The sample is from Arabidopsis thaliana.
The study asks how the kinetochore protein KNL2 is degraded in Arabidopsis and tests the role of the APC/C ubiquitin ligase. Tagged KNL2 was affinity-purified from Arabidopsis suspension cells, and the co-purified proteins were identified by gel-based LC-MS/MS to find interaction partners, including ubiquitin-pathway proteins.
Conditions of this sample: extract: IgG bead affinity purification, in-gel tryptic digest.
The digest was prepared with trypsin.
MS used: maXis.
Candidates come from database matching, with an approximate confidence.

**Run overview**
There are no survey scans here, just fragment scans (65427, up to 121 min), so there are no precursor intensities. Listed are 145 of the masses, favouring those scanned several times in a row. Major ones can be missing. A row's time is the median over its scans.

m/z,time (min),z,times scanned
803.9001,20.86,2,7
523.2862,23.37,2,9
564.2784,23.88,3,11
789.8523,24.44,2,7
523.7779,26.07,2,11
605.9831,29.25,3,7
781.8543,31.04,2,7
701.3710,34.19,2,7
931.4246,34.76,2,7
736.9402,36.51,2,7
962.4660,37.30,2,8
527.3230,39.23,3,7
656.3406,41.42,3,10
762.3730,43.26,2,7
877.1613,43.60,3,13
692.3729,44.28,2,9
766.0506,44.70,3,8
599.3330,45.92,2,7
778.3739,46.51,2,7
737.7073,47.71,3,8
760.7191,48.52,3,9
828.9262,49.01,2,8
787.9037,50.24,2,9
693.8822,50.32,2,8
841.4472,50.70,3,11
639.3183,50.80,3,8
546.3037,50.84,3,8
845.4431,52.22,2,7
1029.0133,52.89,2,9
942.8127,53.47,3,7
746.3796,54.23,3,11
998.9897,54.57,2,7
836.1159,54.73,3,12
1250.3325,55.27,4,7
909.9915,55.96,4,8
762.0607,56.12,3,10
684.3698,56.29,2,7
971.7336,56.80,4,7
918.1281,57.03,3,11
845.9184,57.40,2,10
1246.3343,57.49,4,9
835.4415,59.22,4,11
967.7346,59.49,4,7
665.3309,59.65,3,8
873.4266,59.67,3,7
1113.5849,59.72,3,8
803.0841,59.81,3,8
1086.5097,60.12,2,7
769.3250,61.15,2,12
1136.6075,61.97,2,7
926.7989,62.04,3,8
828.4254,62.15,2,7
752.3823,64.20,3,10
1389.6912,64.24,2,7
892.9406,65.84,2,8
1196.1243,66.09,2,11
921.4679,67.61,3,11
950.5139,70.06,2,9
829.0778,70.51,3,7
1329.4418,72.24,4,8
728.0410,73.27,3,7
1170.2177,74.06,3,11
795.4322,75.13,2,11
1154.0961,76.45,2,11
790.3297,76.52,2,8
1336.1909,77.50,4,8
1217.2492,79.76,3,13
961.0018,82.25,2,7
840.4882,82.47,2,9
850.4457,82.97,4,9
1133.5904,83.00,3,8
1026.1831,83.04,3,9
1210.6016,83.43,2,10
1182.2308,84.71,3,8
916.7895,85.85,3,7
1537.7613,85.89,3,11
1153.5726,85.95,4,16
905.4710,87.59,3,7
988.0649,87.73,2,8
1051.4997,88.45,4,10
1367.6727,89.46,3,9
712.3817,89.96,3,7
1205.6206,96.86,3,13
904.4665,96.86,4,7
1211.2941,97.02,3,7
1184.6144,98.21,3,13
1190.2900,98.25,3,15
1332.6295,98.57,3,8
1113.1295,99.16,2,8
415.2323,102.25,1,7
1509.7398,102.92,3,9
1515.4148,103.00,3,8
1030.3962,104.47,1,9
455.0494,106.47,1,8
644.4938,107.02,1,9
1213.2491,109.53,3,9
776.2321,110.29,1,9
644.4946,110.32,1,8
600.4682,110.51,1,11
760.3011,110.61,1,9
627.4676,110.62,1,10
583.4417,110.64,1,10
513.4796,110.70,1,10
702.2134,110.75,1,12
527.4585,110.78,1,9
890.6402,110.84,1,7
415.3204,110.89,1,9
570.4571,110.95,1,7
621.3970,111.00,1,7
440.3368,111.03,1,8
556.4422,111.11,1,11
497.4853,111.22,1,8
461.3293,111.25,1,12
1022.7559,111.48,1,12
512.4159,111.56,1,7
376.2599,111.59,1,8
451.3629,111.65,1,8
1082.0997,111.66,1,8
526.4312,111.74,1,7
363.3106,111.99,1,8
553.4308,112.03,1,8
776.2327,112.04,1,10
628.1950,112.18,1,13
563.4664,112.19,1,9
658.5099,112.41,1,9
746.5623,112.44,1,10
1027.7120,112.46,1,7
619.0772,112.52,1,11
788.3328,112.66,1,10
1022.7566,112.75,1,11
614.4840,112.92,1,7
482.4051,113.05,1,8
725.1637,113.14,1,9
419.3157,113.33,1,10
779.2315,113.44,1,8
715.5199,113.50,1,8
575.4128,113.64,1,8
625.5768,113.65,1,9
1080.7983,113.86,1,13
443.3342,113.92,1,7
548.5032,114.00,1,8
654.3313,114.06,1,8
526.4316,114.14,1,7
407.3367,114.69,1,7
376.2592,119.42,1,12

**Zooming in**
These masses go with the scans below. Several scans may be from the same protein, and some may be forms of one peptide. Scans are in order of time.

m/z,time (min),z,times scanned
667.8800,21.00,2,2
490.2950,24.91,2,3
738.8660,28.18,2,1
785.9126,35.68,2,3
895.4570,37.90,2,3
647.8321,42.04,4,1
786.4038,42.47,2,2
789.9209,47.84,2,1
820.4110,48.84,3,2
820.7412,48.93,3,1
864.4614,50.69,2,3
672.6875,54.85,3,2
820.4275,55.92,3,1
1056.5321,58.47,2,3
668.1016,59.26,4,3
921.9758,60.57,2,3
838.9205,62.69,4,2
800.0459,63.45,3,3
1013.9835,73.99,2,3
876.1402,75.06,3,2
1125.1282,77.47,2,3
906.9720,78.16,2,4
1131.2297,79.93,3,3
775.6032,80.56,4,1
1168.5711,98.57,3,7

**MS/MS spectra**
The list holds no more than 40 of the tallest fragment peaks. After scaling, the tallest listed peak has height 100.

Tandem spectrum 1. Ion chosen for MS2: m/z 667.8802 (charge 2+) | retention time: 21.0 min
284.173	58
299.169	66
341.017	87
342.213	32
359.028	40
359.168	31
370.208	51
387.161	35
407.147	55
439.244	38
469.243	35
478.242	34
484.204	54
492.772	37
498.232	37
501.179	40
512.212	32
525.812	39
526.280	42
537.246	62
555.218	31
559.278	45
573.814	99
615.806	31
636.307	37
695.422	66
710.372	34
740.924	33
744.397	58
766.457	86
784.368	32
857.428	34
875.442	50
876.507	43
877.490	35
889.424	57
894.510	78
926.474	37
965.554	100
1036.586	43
Peak assignments: 284.173 y_2, 695.422 y_6, 766.457 y_7, 894.510 y_8, 965.554 y_9, 1036.586 y_10, 299.169 b_3, 370.208 b_4, 877.490 y_8-NH3, 439.244 y_8-NH3^2+, 342.213 a_4
Plausible peptides:
  AVQAAQAAVLQHK, firm
From: hypothetical protein (AT9943_LOCUS170, A0A7G2DS10)

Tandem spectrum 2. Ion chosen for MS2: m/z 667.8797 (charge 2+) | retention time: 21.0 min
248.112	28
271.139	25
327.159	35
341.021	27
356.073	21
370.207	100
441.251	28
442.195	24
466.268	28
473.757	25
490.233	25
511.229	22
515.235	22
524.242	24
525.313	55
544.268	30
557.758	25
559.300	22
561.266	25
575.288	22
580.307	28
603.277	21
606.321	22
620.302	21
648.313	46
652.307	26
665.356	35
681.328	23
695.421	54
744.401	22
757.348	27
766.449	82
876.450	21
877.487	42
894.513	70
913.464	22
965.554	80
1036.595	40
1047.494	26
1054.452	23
The same precursor as scan 1 and at about the same time. Recurring here: scan 1's b_4, y_6, y_7, y_8, y_9 and y_10.
Peak assignments: 525.313 y_4, 695.421 y_6, 766.449 y_7, 894.513 y_8, 965.554 y_9, 1036.595 y_10, 370.207 b_4, 441.251 b_5, 877.487 y_8-NH3, 271.139 internal QAA
Plausible peptides:
  AVQAAQAAVLQHK, firm
From: hypothetical protein (AT9943_LOCUS170, A0A7G2DS10)

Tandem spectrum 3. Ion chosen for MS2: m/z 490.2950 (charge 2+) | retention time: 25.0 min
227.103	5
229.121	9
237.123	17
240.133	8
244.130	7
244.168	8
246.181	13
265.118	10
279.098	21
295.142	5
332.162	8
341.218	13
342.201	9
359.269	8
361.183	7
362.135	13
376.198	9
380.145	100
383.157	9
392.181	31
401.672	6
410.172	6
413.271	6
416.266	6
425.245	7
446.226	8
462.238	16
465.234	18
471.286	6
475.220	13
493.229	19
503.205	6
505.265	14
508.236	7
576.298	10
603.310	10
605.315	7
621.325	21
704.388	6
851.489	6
Peak assignments: no ion series assigned
Plausible peptides: no confident match

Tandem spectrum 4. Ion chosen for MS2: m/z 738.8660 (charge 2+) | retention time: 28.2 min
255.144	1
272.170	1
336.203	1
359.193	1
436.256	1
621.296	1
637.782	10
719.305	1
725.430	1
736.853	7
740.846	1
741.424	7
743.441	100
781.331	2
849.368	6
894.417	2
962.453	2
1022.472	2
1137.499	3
Peak assignments: 849.368 y_9, 962.453 y_10, 725.430 b_8
Plausible peptides:
  VASSGILPSSGSGSDR, tentative
From: Uncharacterized protein (AN1_LOCUS10104, A0A654EZE2), if the peptide is right

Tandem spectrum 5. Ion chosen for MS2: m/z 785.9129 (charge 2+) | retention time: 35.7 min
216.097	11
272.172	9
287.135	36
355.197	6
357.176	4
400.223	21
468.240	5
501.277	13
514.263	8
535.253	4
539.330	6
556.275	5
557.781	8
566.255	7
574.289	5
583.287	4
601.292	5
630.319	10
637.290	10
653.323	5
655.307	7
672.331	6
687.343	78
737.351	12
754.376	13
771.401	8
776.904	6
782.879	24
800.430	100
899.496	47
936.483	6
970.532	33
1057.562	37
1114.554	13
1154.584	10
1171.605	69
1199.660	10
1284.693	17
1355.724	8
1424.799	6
Peak assignments: 272.172 y_2, 501.277 y_4, 630.319 y_5, 687.343 y_6, 800.430 y_7, 899.496 y_8, 970.532 y_9, 1057.562 y_10, 1284.693 y_12, 1355.724 y_13, 216.097 b_2, 287.135 b_3, 400.223 b_4, 514.263 b_5, 601.292 b_6, 672.331 b_7, 771.401 b_8, 1171.605 b_12, 583.287 b_6-H2O, 655.307 b_7-NH3, 754.376 b_8-NH3, 776.904 prec-H2O^2+
Plausible peptides:
  TNALNSAVLGETQPR, firm
From: Clustered mitochondria protein (FMT, F4J5S1)

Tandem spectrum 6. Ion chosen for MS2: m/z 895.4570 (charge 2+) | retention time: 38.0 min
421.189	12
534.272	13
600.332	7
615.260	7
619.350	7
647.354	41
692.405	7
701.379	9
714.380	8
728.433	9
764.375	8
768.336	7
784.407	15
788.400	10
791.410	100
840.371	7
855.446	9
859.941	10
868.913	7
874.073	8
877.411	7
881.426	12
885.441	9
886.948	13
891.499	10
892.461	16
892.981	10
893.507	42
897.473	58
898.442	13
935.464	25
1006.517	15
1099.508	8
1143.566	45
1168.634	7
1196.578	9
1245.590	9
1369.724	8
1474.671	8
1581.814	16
Peak assignments: 788.400 y_8, 935.464 y_9, 1006.517 y_10, 1143.566 y_11, 1369.724 y_13, 1581.814 y_15, 791.410 y_15^2+, 859.941 y_16^2+, 421.189 b_4, 534.272 b_5, 647.354 b_6, 784.407 b_7, 855.446 b_8, 886.948 prec-NH3^2+
Plausible peptides:
  AHPDLIHAFQNAAATGR, firm
From: Clustered mitochondria protein (FMT, F4J5S1)

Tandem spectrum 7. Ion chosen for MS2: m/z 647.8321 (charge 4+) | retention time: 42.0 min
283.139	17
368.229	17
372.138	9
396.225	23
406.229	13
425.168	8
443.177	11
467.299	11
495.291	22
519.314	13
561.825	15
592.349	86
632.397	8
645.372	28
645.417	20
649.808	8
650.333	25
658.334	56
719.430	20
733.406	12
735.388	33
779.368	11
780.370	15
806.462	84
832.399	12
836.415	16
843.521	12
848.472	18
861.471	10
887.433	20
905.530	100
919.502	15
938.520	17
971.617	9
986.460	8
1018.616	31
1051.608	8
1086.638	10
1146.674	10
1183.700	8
Peak assignments: no ion series assigned
Plausible peptides: no confident match

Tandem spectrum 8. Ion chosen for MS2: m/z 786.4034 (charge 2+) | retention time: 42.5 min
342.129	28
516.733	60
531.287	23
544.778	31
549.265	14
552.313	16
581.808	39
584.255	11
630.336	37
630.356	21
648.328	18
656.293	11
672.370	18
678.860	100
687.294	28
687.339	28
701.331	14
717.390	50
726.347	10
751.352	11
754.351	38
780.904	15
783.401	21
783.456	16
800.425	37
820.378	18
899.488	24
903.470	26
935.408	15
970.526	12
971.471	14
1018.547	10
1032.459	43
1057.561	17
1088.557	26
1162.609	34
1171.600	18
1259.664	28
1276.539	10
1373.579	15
Compared with scan 5, the neutral mass is about 0.98 Da heavier. The peaks in common include scan 5's y_6, y_7, y_8, y_9 and y_10.
Peak assignments: 687.339 y_6, 800.425 y_7, 899.488 y_8, 970.526 y_9, 1057.561 y_10, 1171.600 y_11, 783.401 y_7-NH3
Plausible peptides:
  TN[+0.9840]ALNSAVLGETQPR, good
From: Clustered mitochondria protein (FMT, F4J5S1)

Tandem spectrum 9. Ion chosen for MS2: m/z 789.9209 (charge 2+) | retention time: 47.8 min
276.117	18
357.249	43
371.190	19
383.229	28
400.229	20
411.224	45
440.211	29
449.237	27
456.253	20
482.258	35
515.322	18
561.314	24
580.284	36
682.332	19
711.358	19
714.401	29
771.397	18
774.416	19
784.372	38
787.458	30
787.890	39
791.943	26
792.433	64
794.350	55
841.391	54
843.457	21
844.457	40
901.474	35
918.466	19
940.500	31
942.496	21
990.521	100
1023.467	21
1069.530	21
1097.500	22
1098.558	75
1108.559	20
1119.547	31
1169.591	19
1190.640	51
Peak assignments: 357.249 y_3, 515.322 y_5, 843.457 y_8, 990.521 y_9, 1190.640 y_11, 276.117 b_3, 371.190 b_4-H2O, 918.466 b_9-H2O
Plausible peptides:
  TSSLSLFEAQSAPLK, firm
From: hypothetical protein (AT9943_LOCUS170, A0A7G2DS10)

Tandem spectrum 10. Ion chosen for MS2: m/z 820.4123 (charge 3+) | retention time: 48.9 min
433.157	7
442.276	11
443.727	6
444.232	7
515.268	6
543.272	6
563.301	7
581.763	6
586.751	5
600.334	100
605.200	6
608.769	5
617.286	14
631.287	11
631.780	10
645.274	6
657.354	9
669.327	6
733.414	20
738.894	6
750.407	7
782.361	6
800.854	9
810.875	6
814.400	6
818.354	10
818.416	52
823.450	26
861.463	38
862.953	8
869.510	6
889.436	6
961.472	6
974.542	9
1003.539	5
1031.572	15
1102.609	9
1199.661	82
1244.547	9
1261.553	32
Peak assignments: 563.301 y_5, 733.414 y_7, 861.463 y_9, 974.542 y_10, 1031.572 y_11, 1102.609 y_12, 1199.661 y_13, 600.334 y_13^2+, 433.157 b_4, 586.751 b_11-NH3^2+, 814.400 prec-H2O^3+
Plausible peptides:
  ESSENGKTENLAPAGLGAGLTSLDK, good
From: Clustered mitochondria protein (FMT, F4J5S1)

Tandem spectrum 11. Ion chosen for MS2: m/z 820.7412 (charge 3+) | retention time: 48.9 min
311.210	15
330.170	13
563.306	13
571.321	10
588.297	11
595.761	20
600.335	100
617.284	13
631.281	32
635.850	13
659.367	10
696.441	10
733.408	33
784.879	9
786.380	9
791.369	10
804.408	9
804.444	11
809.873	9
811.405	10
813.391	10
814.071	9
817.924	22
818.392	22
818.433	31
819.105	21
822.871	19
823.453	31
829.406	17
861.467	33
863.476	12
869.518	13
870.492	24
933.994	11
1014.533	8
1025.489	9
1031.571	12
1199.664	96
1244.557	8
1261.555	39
Compared with scan 10, the neutral mass is about 0.99 Da heavier. The peaks in common include that scan's y_5, y_7, y_9, y_11, y_13 and y_13^2+.
Peak assignments: 563.306 y_5, 733.408 y_7, 804.444 y_8, 861.467 y_9, 1031.571 y_11, 1199.664 y_13, 600.335 y_13^2+, 635.850 y_14^2+, 1014.533 y_21^2+, 595.761 b_11^2+, 1261.555 b_12, 631.281 b_12^2+, 791.369 b_16-H2O^2+
Plausible peptides:
  ESSEN[+0.9840]GKTENLAPAGLGAGLTSLDK, fair
  ESSENGKTEN[+0.9840]LAPAGLGAGLTSLDK, speculative
From: Clustered mitochondria protein (FMT, F4J5S1)

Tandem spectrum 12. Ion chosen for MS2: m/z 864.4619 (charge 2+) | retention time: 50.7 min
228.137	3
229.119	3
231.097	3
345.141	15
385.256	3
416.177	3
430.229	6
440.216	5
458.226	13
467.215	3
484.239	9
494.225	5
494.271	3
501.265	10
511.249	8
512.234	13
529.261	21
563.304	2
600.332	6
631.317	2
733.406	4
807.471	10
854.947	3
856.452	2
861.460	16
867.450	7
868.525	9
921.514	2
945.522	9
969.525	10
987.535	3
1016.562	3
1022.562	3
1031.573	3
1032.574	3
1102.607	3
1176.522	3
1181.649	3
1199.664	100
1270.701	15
Compared with scan 10, the neutral mass is about 731.31 Da lighter. The peaks in common include that scan's y_5, y_7, y_9, y_11, y_12, y_13 and y_13^2+.
Peak assignments: 563.304 y_5, 733.406 y_7, 861.460 y_9, 1031.573 y_11, 1102.607 y_12, 1199.664 y_13, 600.332 y_13^2+, 1270.701 y_14, 231.097 b_2, 345.141 b_3, 458.226 b_4, 529.261 b_5, 867.450 b_9, 1181.649 y_13-H2O, 440.216 b_4-H2O, 511.249 b_5-H2O, 512.234 b_5-NH3, 430.229 a_4, 501.265 a_5, 229.119 internal LD, 1032.574 y_11 M+1
Plausible peptides:
  TENLAPAGLGAGLTSLDK, firm
From: Clustered mitochondria protein (FMT, F4J5S1)

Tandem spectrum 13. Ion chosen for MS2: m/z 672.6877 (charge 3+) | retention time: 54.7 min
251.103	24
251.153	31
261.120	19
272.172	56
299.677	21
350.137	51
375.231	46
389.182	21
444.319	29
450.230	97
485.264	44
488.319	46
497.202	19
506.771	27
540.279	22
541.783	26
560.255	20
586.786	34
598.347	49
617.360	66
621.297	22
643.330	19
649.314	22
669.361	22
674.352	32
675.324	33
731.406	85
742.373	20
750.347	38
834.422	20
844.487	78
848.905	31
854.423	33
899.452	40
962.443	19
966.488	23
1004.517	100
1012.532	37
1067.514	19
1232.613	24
Peak assignments: 375.231 y_3, 488.319 y_4, 617.360 y_5, 731.406 y_6, 844.487 y_7, 1004.517 y_8, 1232.613 y_10, 251.153 b_2, 485.264 b_4, 598.347 b_5, 299.677 b_5^2+, 899.452 b_7, 450.230 b_7^2+, 1012.532 b_8, 506.771 b_8^2+, 586.786 b_9^2+, 643.330 b_10^2+
Plausible peptides:
  HLPHLWDLC[+57.0215]LNEITVR, firm
From: Clustered mitochondria protein (FMT, F4J5S1)

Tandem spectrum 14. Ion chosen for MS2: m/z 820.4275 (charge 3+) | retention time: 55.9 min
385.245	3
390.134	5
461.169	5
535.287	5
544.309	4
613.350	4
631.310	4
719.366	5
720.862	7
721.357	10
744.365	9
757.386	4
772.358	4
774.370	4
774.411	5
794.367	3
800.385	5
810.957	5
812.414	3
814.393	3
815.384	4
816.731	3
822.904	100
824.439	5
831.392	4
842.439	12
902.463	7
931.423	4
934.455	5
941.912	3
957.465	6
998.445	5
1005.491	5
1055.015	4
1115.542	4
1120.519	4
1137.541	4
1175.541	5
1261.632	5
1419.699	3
Peak assignments: 719.366 y_6, 934.455 y_8, 1005.491 y_9
Plausible peptides:
  SKLETLPENIVVMASQTQLDSR, tentative
From: a variant or close relative of hypothetical protein (AT9943_LOCUS170, A0A7G2DS10), if the peptide is right

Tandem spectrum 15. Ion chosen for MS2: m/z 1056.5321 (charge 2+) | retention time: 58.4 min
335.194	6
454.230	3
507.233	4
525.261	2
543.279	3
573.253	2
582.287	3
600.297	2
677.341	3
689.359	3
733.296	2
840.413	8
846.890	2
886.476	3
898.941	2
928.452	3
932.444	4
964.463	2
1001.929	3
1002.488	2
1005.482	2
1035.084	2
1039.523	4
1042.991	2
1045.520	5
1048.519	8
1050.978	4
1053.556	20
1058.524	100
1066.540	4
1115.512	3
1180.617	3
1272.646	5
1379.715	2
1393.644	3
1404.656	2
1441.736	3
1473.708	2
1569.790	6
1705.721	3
Peak assignments: 335.194 y_3, 840.413 y_8, 1180.617 y_11, 1441.736 y_13, 1569.790 y_15, 543.279 b_6, 600.297 b_7, 932.444 b_10, 1045.520 b_11, 1272.646 b_13, 454.230 b_5-H2O, 525.261 b_6-H2O, 582.287 b_7-H2O, 1473.708 b_15-NH3
Plausible peptides:
  AVATEAGANFINISMSSITSK, good
From: hypothetical protein (AT9943_LOCUS170, A0A7G2DS10)

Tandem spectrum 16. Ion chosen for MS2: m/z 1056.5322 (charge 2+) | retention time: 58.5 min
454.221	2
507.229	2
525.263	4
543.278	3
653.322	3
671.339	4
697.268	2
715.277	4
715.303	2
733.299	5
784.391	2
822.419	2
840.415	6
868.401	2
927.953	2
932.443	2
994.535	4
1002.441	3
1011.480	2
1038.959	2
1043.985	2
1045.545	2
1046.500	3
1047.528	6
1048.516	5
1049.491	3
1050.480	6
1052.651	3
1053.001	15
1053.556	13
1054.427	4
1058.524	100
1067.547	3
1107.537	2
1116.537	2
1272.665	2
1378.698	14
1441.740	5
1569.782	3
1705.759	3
The same precursor as scan 15 and at about the same time. The peaks in common include that scan's b_6, b_10, b_13, y_8, y_13 and y_15.
Peak assignments: 840.415 y_8, 1067.547 y_10, 1441.740 y_13, 1569.782 y_15, 543.278 b_6, 671.339 b_8, 932.443 b_10, 1045.545 b_11, 1272.665 b_13, 822.419 y_8-H2O, 525.263 b_6-H2O, 653.322 b_8-H2O, 1047.528 prec-H2O^2+
Plausible peptides:
  AVATEAGANFINISMSSITSK, good
From: hypothetical protein (AT9943_LOCUS170, A0A7G2DS10)

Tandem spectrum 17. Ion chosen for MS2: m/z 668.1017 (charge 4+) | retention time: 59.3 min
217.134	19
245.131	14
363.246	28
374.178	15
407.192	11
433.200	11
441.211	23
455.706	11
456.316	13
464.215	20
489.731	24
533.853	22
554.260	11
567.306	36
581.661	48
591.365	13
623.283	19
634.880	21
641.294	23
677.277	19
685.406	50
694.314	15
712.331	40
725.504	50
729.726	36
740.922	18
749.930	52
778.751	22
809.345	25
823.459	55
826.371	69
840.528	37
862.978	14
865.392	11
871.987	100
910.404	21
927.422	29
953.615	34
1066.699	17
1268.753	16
Peak assignments: 456.316 y_4, 725.504 y_6, 840.528 y_7, 953.615 y_8, 1066.699 y_9, 533.853 y_9^2+, 591.365 y_10^2+, 1268.753 y_11, 634.880 y_11^2+, 685.406 y_12^2+, 749.930 y_13^2+, 823.459 y_14^2+, 871.987 y_15^2+, 581.661 y_15^3+, 407.192 b_3, 554.260 b_4, 641.294 b_5, 712.331 b_6, 826.371 b_7, 927.422 b_8, 464.215 b_8^2+, 740.922 y_13-H2O^2+, 862.978 y_15-H2O^2+, 623.283 b_5-H2O, 694.314 b_6-H2O, 809.345 b_7-NH3, 910.404 b_8-NH3, 455.706 b_8-NH3^2+, 677.277 internal PFETSD
Plausible peptides:
  KYDFSANTPFETSDILDLRPVIK, firm
From: Clustered mitochondria protein (FMT, F4J5S1)

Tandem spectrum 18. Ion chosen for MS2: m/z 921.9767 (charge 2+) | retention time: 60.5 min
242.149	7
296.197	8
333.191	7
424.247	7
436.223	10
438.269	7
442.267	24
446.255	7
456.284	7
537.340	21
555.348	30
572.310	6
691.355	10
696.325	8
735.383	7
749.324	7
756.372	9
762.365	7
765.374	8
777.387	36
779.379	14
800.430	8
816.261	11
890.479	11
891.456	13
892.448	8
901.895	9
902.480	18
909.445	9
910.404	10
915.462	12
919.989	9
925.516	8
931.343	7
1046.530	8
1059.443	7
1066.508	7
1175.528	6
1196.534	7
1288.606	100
Peak assignments: 333.191 y_2, 1288.606 y_11, 765.374 y_13^2+, 442.267 b_4, 555.348 b_5, 800.430 y_7-H2O, 756.372 y_13-H2O^2+, 296.197 b_3-H2O, 537.340 b_5-H2O, 242.149 internal IQ, 456.284 internal TIQL
Plausible peptides:
  VTIQLPEDEASLVDWK, good
From: hypothetical protein (AT9943_LOCUS170, A0A7G2DS10)

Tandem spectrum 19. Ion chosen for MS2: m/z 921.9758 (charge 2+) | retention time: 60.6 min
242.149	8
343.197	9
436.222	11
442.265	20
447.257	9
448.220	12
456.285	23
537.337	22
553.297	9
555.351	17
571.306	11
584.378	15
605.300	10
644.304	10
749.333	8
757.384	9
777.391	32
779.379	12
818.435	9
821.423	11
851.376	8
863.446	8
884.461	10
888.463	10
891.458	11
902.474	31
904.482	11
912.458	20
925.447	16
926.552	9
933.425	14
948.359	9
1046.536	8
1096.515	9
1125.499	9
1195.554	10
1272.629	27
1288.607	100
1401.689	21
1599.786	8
Same precursor as scan 18 and at about the same time. Recurring here: scan 18's b_4, b_5 and y_11.
Peak assignments: 448.220 y_3, 818.435 y_7, 1288.607 y_11, 1401.689 y_12, 442.265 b_4, 555.351 b_5, 863.446 y_15-H2O^2+, 537.337 b_5-H2O, 343.197 internal TIQ, 456.285 internal TIQL
Plausible peptides:
  VTIQLPEDEASLVDWK, good
From: hypothetical protein (AT9943_LOCUS170, A0A7G2DS10)

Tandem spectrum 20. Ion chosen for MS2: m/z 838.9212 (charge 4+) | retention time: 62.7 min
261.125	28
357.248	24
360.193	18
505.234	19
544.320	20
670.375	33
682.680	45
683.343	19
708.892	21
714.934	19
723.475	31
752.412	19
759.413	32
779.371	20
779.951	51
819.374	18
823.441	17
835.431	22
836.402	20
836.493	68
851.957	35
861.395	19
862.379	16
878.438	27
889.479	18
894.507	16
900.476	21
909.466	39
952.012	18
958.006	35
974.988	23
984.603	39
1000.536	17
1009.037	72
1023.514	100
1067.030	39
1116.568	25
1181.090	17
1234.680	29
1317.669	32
Peak assignments: 544.320 y_5, 752.412 y_7, 889.479 y_8, 708.892 y_13^2+, 759.413 y_14^2+, 823.441 y_15^2+, 851.957 y_16^2+, 909.466 y_17^2+, 974.988 y_18^2+, 1023.514 y_19^2+, 682.680 y_19^3+, 1067.030 y_20^2+, 1116.568 y_21^2+, 1181.090 y_22^2+, 505.234 b_4
Plausible peptides:
  FIEDLC[+57.0215]TLEVSPMDGQTLTEALHAHGVNVR, good
From: Clustered mitochondria protein (FMT, F4J5S1)

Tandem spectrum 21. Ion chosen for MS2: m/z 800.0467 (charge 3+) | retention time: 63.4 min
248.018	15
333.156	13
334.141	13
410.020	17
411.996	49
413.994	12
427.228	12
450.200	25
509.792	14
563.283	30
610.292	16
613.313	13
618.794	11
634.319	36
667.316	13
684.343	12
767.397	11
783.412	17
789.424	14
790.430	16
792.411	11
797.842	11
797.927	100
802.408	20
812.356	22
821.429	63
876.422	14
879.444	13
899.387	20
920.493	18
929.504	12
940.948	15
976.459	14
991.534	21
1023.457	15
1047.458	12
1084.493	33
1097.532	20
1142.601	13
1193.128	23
Peak assignments: 610.292 y_5, 812.356 y_7, 899.387 y_8, 450.200 y_8^2+, 876.422 y_16^2+, 940.948 y_17^2+, 976.459 y_18^2+, 1097.532 y_20^2+, 334.141 b_3
Plausible peptides:
  GFELAEIAGHVVEFSSDQYGSR, good
From: Pumilio homolog 2 (APUM2, Q9ZW06)

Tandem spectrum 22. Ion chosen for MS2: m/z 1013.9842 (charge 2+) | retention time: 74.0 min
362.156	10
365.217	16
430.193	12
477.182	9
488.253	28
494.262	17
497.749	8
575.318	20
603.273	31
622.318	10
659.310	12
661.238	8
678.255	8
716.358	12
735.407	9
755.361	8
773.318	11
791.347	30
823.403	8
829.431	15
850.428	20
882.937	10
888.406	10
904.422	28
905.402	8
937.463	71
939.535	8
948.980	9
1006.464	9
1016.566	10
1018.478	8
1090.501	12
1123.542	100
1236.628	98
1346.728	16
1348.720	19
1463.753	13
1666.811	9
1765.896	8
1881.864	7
Peak assignments: 365.217 y_3, 494.262 y_4, 622.318 y_5, 735.407 y_6, 850.428 y_7, 937.463 y_8, 1123.542 y_9, 1236.628 y_10, 1463.753 y_12, 882.937 y_15^2+, 362.156 b_3, 477.182 b_4, 678.255 b_6, 791.347 b_7, 904.422 b_8, 1090.501 b_9, 661.238 b_6-NH3, 773.318 b_7-H2O, 430.193 internal DSNI
Plausible peptides:
  MMVDSNILWSDIQEFAK, firm
From: Clustered mitochondria protein (FMT, F4J5S1)

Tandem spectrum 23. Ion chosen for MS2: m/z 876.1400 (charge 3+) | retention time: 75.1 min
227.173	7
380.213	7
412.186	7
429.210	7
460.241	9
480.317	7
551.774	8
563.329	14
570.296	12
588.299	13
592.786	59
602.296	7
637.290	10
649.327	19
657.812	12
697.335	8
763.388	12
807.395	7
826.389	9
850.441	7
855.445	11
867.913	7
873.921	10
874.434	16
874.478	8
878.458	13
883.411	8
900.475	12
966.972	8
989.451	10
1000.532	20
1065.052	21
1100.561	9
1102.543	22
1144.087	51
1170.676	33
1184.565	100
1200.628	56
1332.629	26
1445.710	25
Peak assignments: 874.434 y_7, 900.475 y_15^2+, 1000.532 y_17^2+, 1065.052 y_18^2+, 1100.561 y_19^2+, 1144.087 y_20^2+, 1200.628 y_21^2+, 227.173 b_2, 429.210 y_7-NH3^2+, 480.317 b_5-H2O
Plausible peptides:
  LIISAESITYGLQLLHEIQNENK, good
From: hypothetical protein (AT9943_LOCUS170, A0A7G2DS10)
Another precursor seems to contribute: YPIGVASEGDITELPGFEFFPDTK (3+, m/z 877.10): 460.241 y_4, 1102.543 b_11, 1184.565 y_10, 1332.629 b_13

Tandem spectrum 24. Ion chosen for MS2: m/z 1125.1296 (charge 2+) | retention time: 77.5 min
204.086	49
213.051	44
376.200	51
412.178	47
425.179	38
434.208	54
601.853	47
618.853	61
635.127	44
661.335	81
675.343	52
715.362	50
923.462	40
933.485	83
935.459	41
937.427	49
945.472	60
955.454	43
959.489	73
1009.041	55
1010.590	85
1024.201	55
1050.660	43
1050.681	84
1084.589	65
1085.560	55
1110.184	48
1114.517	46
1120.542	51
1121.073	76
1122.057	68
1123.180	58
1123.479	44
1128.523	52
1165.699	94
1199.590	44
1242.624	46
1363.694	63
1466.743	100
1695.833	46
Peak assignments: 1050.660 y_10, 1165.699 y_11, 675.343 b_6, 1084.589 b_11, 1199.590 b_12, 1466.743 b_15
Plausible peptides:
  ETPLSFGGPVVDPGIPLLALTR, tentative
From: Uncharacterized protein (C24_LOCUS13235, A0A5S9XDR6), if the peptide is right

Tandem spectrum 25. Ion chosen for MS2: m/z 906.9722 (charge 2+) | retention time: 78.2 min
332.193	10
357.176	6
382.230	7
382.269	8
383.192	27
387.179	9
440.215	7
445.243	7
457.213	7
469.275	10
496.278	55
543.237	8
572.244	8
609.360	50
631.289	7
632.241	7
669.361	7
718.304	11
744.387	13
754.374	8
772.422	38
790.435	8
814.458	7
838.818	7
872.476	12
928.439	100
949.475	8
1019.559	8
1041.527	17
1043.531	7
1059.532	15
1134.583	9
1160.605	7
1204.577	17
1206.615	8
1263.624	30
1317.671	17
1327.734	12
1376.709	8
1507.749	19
Peak assignments: no ion series assigned
Plausible peptides: not identified

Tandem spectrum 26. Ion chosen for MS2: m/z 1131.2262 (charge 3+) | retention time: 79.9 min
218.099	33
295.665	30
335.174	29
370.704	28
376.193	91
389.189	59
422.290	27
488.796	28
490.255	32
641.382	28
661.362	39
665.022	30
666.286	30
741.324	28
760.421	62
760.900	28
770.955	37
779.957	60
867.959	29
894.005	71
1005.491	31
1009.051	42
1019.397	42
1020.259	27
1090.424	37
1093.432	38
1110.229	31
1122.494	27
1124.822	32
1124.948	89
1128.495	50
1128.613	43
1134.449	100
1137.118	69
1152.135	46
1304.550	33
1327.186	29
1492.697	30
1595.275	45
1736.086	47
Peak assignments: 335.174 y_3, 741.324 y_6, 1019.397 y_8, 1090.424 y_9, 1595.275 y_30-H2O^2+
Plausible peptides:
  ALLLLGLSSGPDHPDVAATFINVAMM[+15.9949]YQDMGK, tentative
  ALLLLGLSSGPDHPDVAATFINVAM[+15.9949]MYQDMGK, speculative
From: Clustered mitochondria protein (FMT, F4J5S1), if the peptide is right

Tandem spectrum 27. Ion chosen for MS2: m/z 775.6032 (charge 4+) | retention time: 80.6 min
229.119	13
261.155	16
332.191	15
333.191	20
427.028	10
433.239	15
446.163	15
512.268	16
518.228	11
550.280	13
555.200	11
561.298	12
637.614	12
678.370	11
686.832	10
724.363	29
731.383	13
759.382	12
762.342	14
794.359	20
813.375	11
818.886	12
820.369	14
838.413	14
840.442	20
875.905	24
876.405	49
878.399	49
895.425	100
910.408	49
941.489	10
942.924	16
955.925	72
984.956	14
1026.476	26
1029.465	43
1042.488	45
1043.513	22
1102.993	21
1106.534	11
Peak assignments: 261.155 y_3, 332.191 y_4, 433.239 y_5, 561.298 y_6, 724.363 y_7, 838.413 y_8, 895.425 y_9, 1042.488 y_10, 876.405 y_24^3+, 229.119 b_2, 762.342 b_14^2+, 818.886 b_15^2+, 875.905 b_16^2+, 955.925 b_17^2+, 637.614 b_17^3+, 1029.465 b_18^2+, 1102.993 b_19^2+, 878.399 y_9-NH3, 518.228 b_10-H2O^2+
Plausible peptides:
  DIEDHDIGSAVSHFLNC[+57.0215]FFGNYQTAGGK, firm
From: Clustered mitochondria protein (FMT, F4J5S1)

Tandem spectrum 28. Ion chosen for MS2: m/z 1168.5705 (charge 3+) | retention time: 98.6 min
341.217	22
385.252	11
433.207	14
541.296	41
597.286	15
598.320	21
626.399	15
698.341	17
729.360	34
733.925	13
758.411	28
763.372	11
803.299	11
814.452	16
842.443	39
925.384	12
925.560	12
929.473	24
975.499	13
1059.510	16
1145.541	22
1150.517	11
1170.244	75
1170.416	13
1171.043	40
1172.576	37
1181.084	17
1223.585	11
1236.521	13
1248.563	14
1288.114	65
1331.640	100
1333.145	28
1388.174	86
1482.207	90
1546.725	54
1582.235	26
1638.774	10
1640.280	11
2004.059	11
Peak assignments: 597.286 y_5, 698.341 y_6, 1223.585 y_21^2+, 1288.114 y_22^2+, 1331.640 y_23^2+, 1388.174 y_24^2+, 1482.207 y_26^2+, 1546.725 y_27^2+, 1582.235 y_28^2+, 1638.774 y_29^2+, 341.217 b_3, 541.296 b_5, 598.320 b_6, 729.360 b_7, 842.443 b_8, 929.473 b_9, 1145.541 b_11, 814.452 a_8
Plausible peptides:
  VQLAEGMLSESYTFFSEAFSILQQVTGPMHR, good
From: Clustered mitochondria protein (FMT, F4J5S1)

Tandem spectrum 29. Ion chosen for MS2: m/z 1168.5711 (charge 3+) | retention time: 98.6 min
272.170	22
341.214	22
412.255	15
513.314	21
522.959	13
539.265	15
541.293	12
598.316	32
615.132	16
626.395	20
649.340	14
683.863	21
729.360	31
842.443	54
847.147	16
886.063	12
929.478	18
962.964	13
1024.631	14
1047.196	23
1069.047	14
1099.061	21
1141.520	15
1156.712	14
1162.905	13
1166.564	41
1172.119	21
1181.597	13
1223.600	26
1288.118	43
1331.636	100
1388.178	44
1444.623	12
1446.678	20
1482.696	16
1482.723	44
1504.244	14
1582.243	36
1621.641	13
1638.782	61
The same precursor as scan 28 and at about the same time. Recurring here: scan 28's b_8, b_9, y_21^2+, y_22^2+, y_23^2+, y_24^2+, y_28^2+ and y_29^2+.
Peak assignments: 683.863 y_12^2+, 1223.600 y_21^2+, 1288.118 y_22^2+, 1331.636 y_23^2+, 1388.178 y_24^2+, 1582.243 y_28^2+, 1638.782 y_29^2+, 341.214 b_3, 412.255 b_4, 541.293 b_5, 598.316 b_6, 729.360 b_7, 842.443 b_8, 929.478 b_9, 1162.905 prec-NH3^3+
Plausible peptides:
  VQLAEGMLSESYTFFSEAFSILQQVTGPMHR, good
From: Clustered mitochondria protein (FMT, F4J5S1)

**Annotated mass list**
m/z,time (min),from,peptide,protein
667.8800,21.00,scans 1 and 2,AVQAAQAAVLQHK,hypothetical protein (A0A7G2DS10)
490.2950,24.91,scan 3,not assigned,-
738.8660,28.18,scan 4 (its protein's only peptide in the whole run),VASSGILPSSGSGSDR (uncertain),"Uncharacterized protein (A0A654EZE2), if the peptide is right (rests on one peptide)"
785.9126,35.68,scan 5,TNALNSAVLGETQPR,FMT
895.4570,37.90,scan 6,AHPDLIHAFQNAAATGR,FMT
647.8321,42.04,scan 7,not assigned,-
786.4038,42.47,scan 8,TN[+0.9840]ALNSAVLGETQPR,FMT
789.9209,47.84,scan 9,TSSLSLFEAQSAPLK,hypothetical protein (A0A7G2DS10)
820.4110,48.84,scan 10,ESSENGKTENLAPAGLGAGLTSLDK,FMT
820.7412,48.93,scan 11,ESSEN[+0.9840]GKTENLAPAGLGAGLTSLDK (site uncertain),FMT
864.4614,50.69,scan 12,TENLAPAGLGAGLTSLDK,FMT
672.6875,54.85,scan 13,HLPHLWDLC[+57.0215]LNEITVR,FMT
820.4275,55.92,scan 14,SKLETLPENIVVMASQTQLDSR (uncertain),"a variant or close relative of hypothetical protein (A0A7G2DS10), if the peptide is right"
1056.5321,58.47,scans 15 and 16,AVATEAGANFINISMSSITSK,hypothetical protein (A0A7G2DS10)
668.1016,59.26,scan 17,KYDFSANTPFETSDILDLRPVIK,FMT
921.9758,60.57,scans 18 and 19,VTIQLPEDEASLVDWK,hypothetical protein (A0A7G2DS10)
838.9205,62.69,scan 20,FIEDLC[+57.0215]TLEVSPMDGQTLTEALHAHGVNVR,FMT
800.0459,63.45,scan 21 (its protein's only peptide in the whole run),GFELAEIAGHVVEFSSDQYGSR,APUM2 (rests on one peptide)
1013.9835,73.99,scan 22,MMVDSNILWSDIQEFAK,FMT
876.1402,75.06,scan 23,LIISAESITYGLQLLHEIQNENK,hypothetical protein (A0A7G2DS10)
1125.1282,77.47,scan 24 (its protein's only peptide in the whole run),ETPLSFGGPVVDPGIPLLALTR (uncertain),"Uncharacterized protein (A0A5S9XDR6), if the peptide is right (rests on one peptide)"
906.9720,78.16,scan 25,not assigned,-
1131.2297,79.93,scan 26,ALLLLGLSSGPDHPDVAATFINVAMM[+15.9949]YQDMGK (only a guess),"FMT, if the peptide is right"
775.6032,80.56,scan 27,DIEDHDIGSAVSHFLNC[+57.0215]FFGNYQTAGGK,FMT
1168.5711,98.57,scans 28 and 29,VQLAEGMLSESYTFFSEAFSILQQVTGPMHR,FMT

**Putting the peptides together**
- Scans 1, 2, 9, 15, 16, 18, 19 and 23: 5 peptides of hypothetical protein (AT9943_LOCUS170, A0A7G2DS10). These scans cover residues 240-254, 548-560, 787-802, 875-897 and 985-1005 of its 1397 residues. Scan 14 may belong here too.
- Scans 5, 6, 8, 10, 11, 12, 13, 17, 20, 22, 27, 28 and 29: 10 peptides of Clustered mitochondria protein (FMT, F4J5S1). These scans cover residues 805-834, 845-860, 872-899, 942-958, 994-1016, 1034-1064, 1275-1306 and 1376-1400 of its 1407 residues. Scan 26 may belong here too.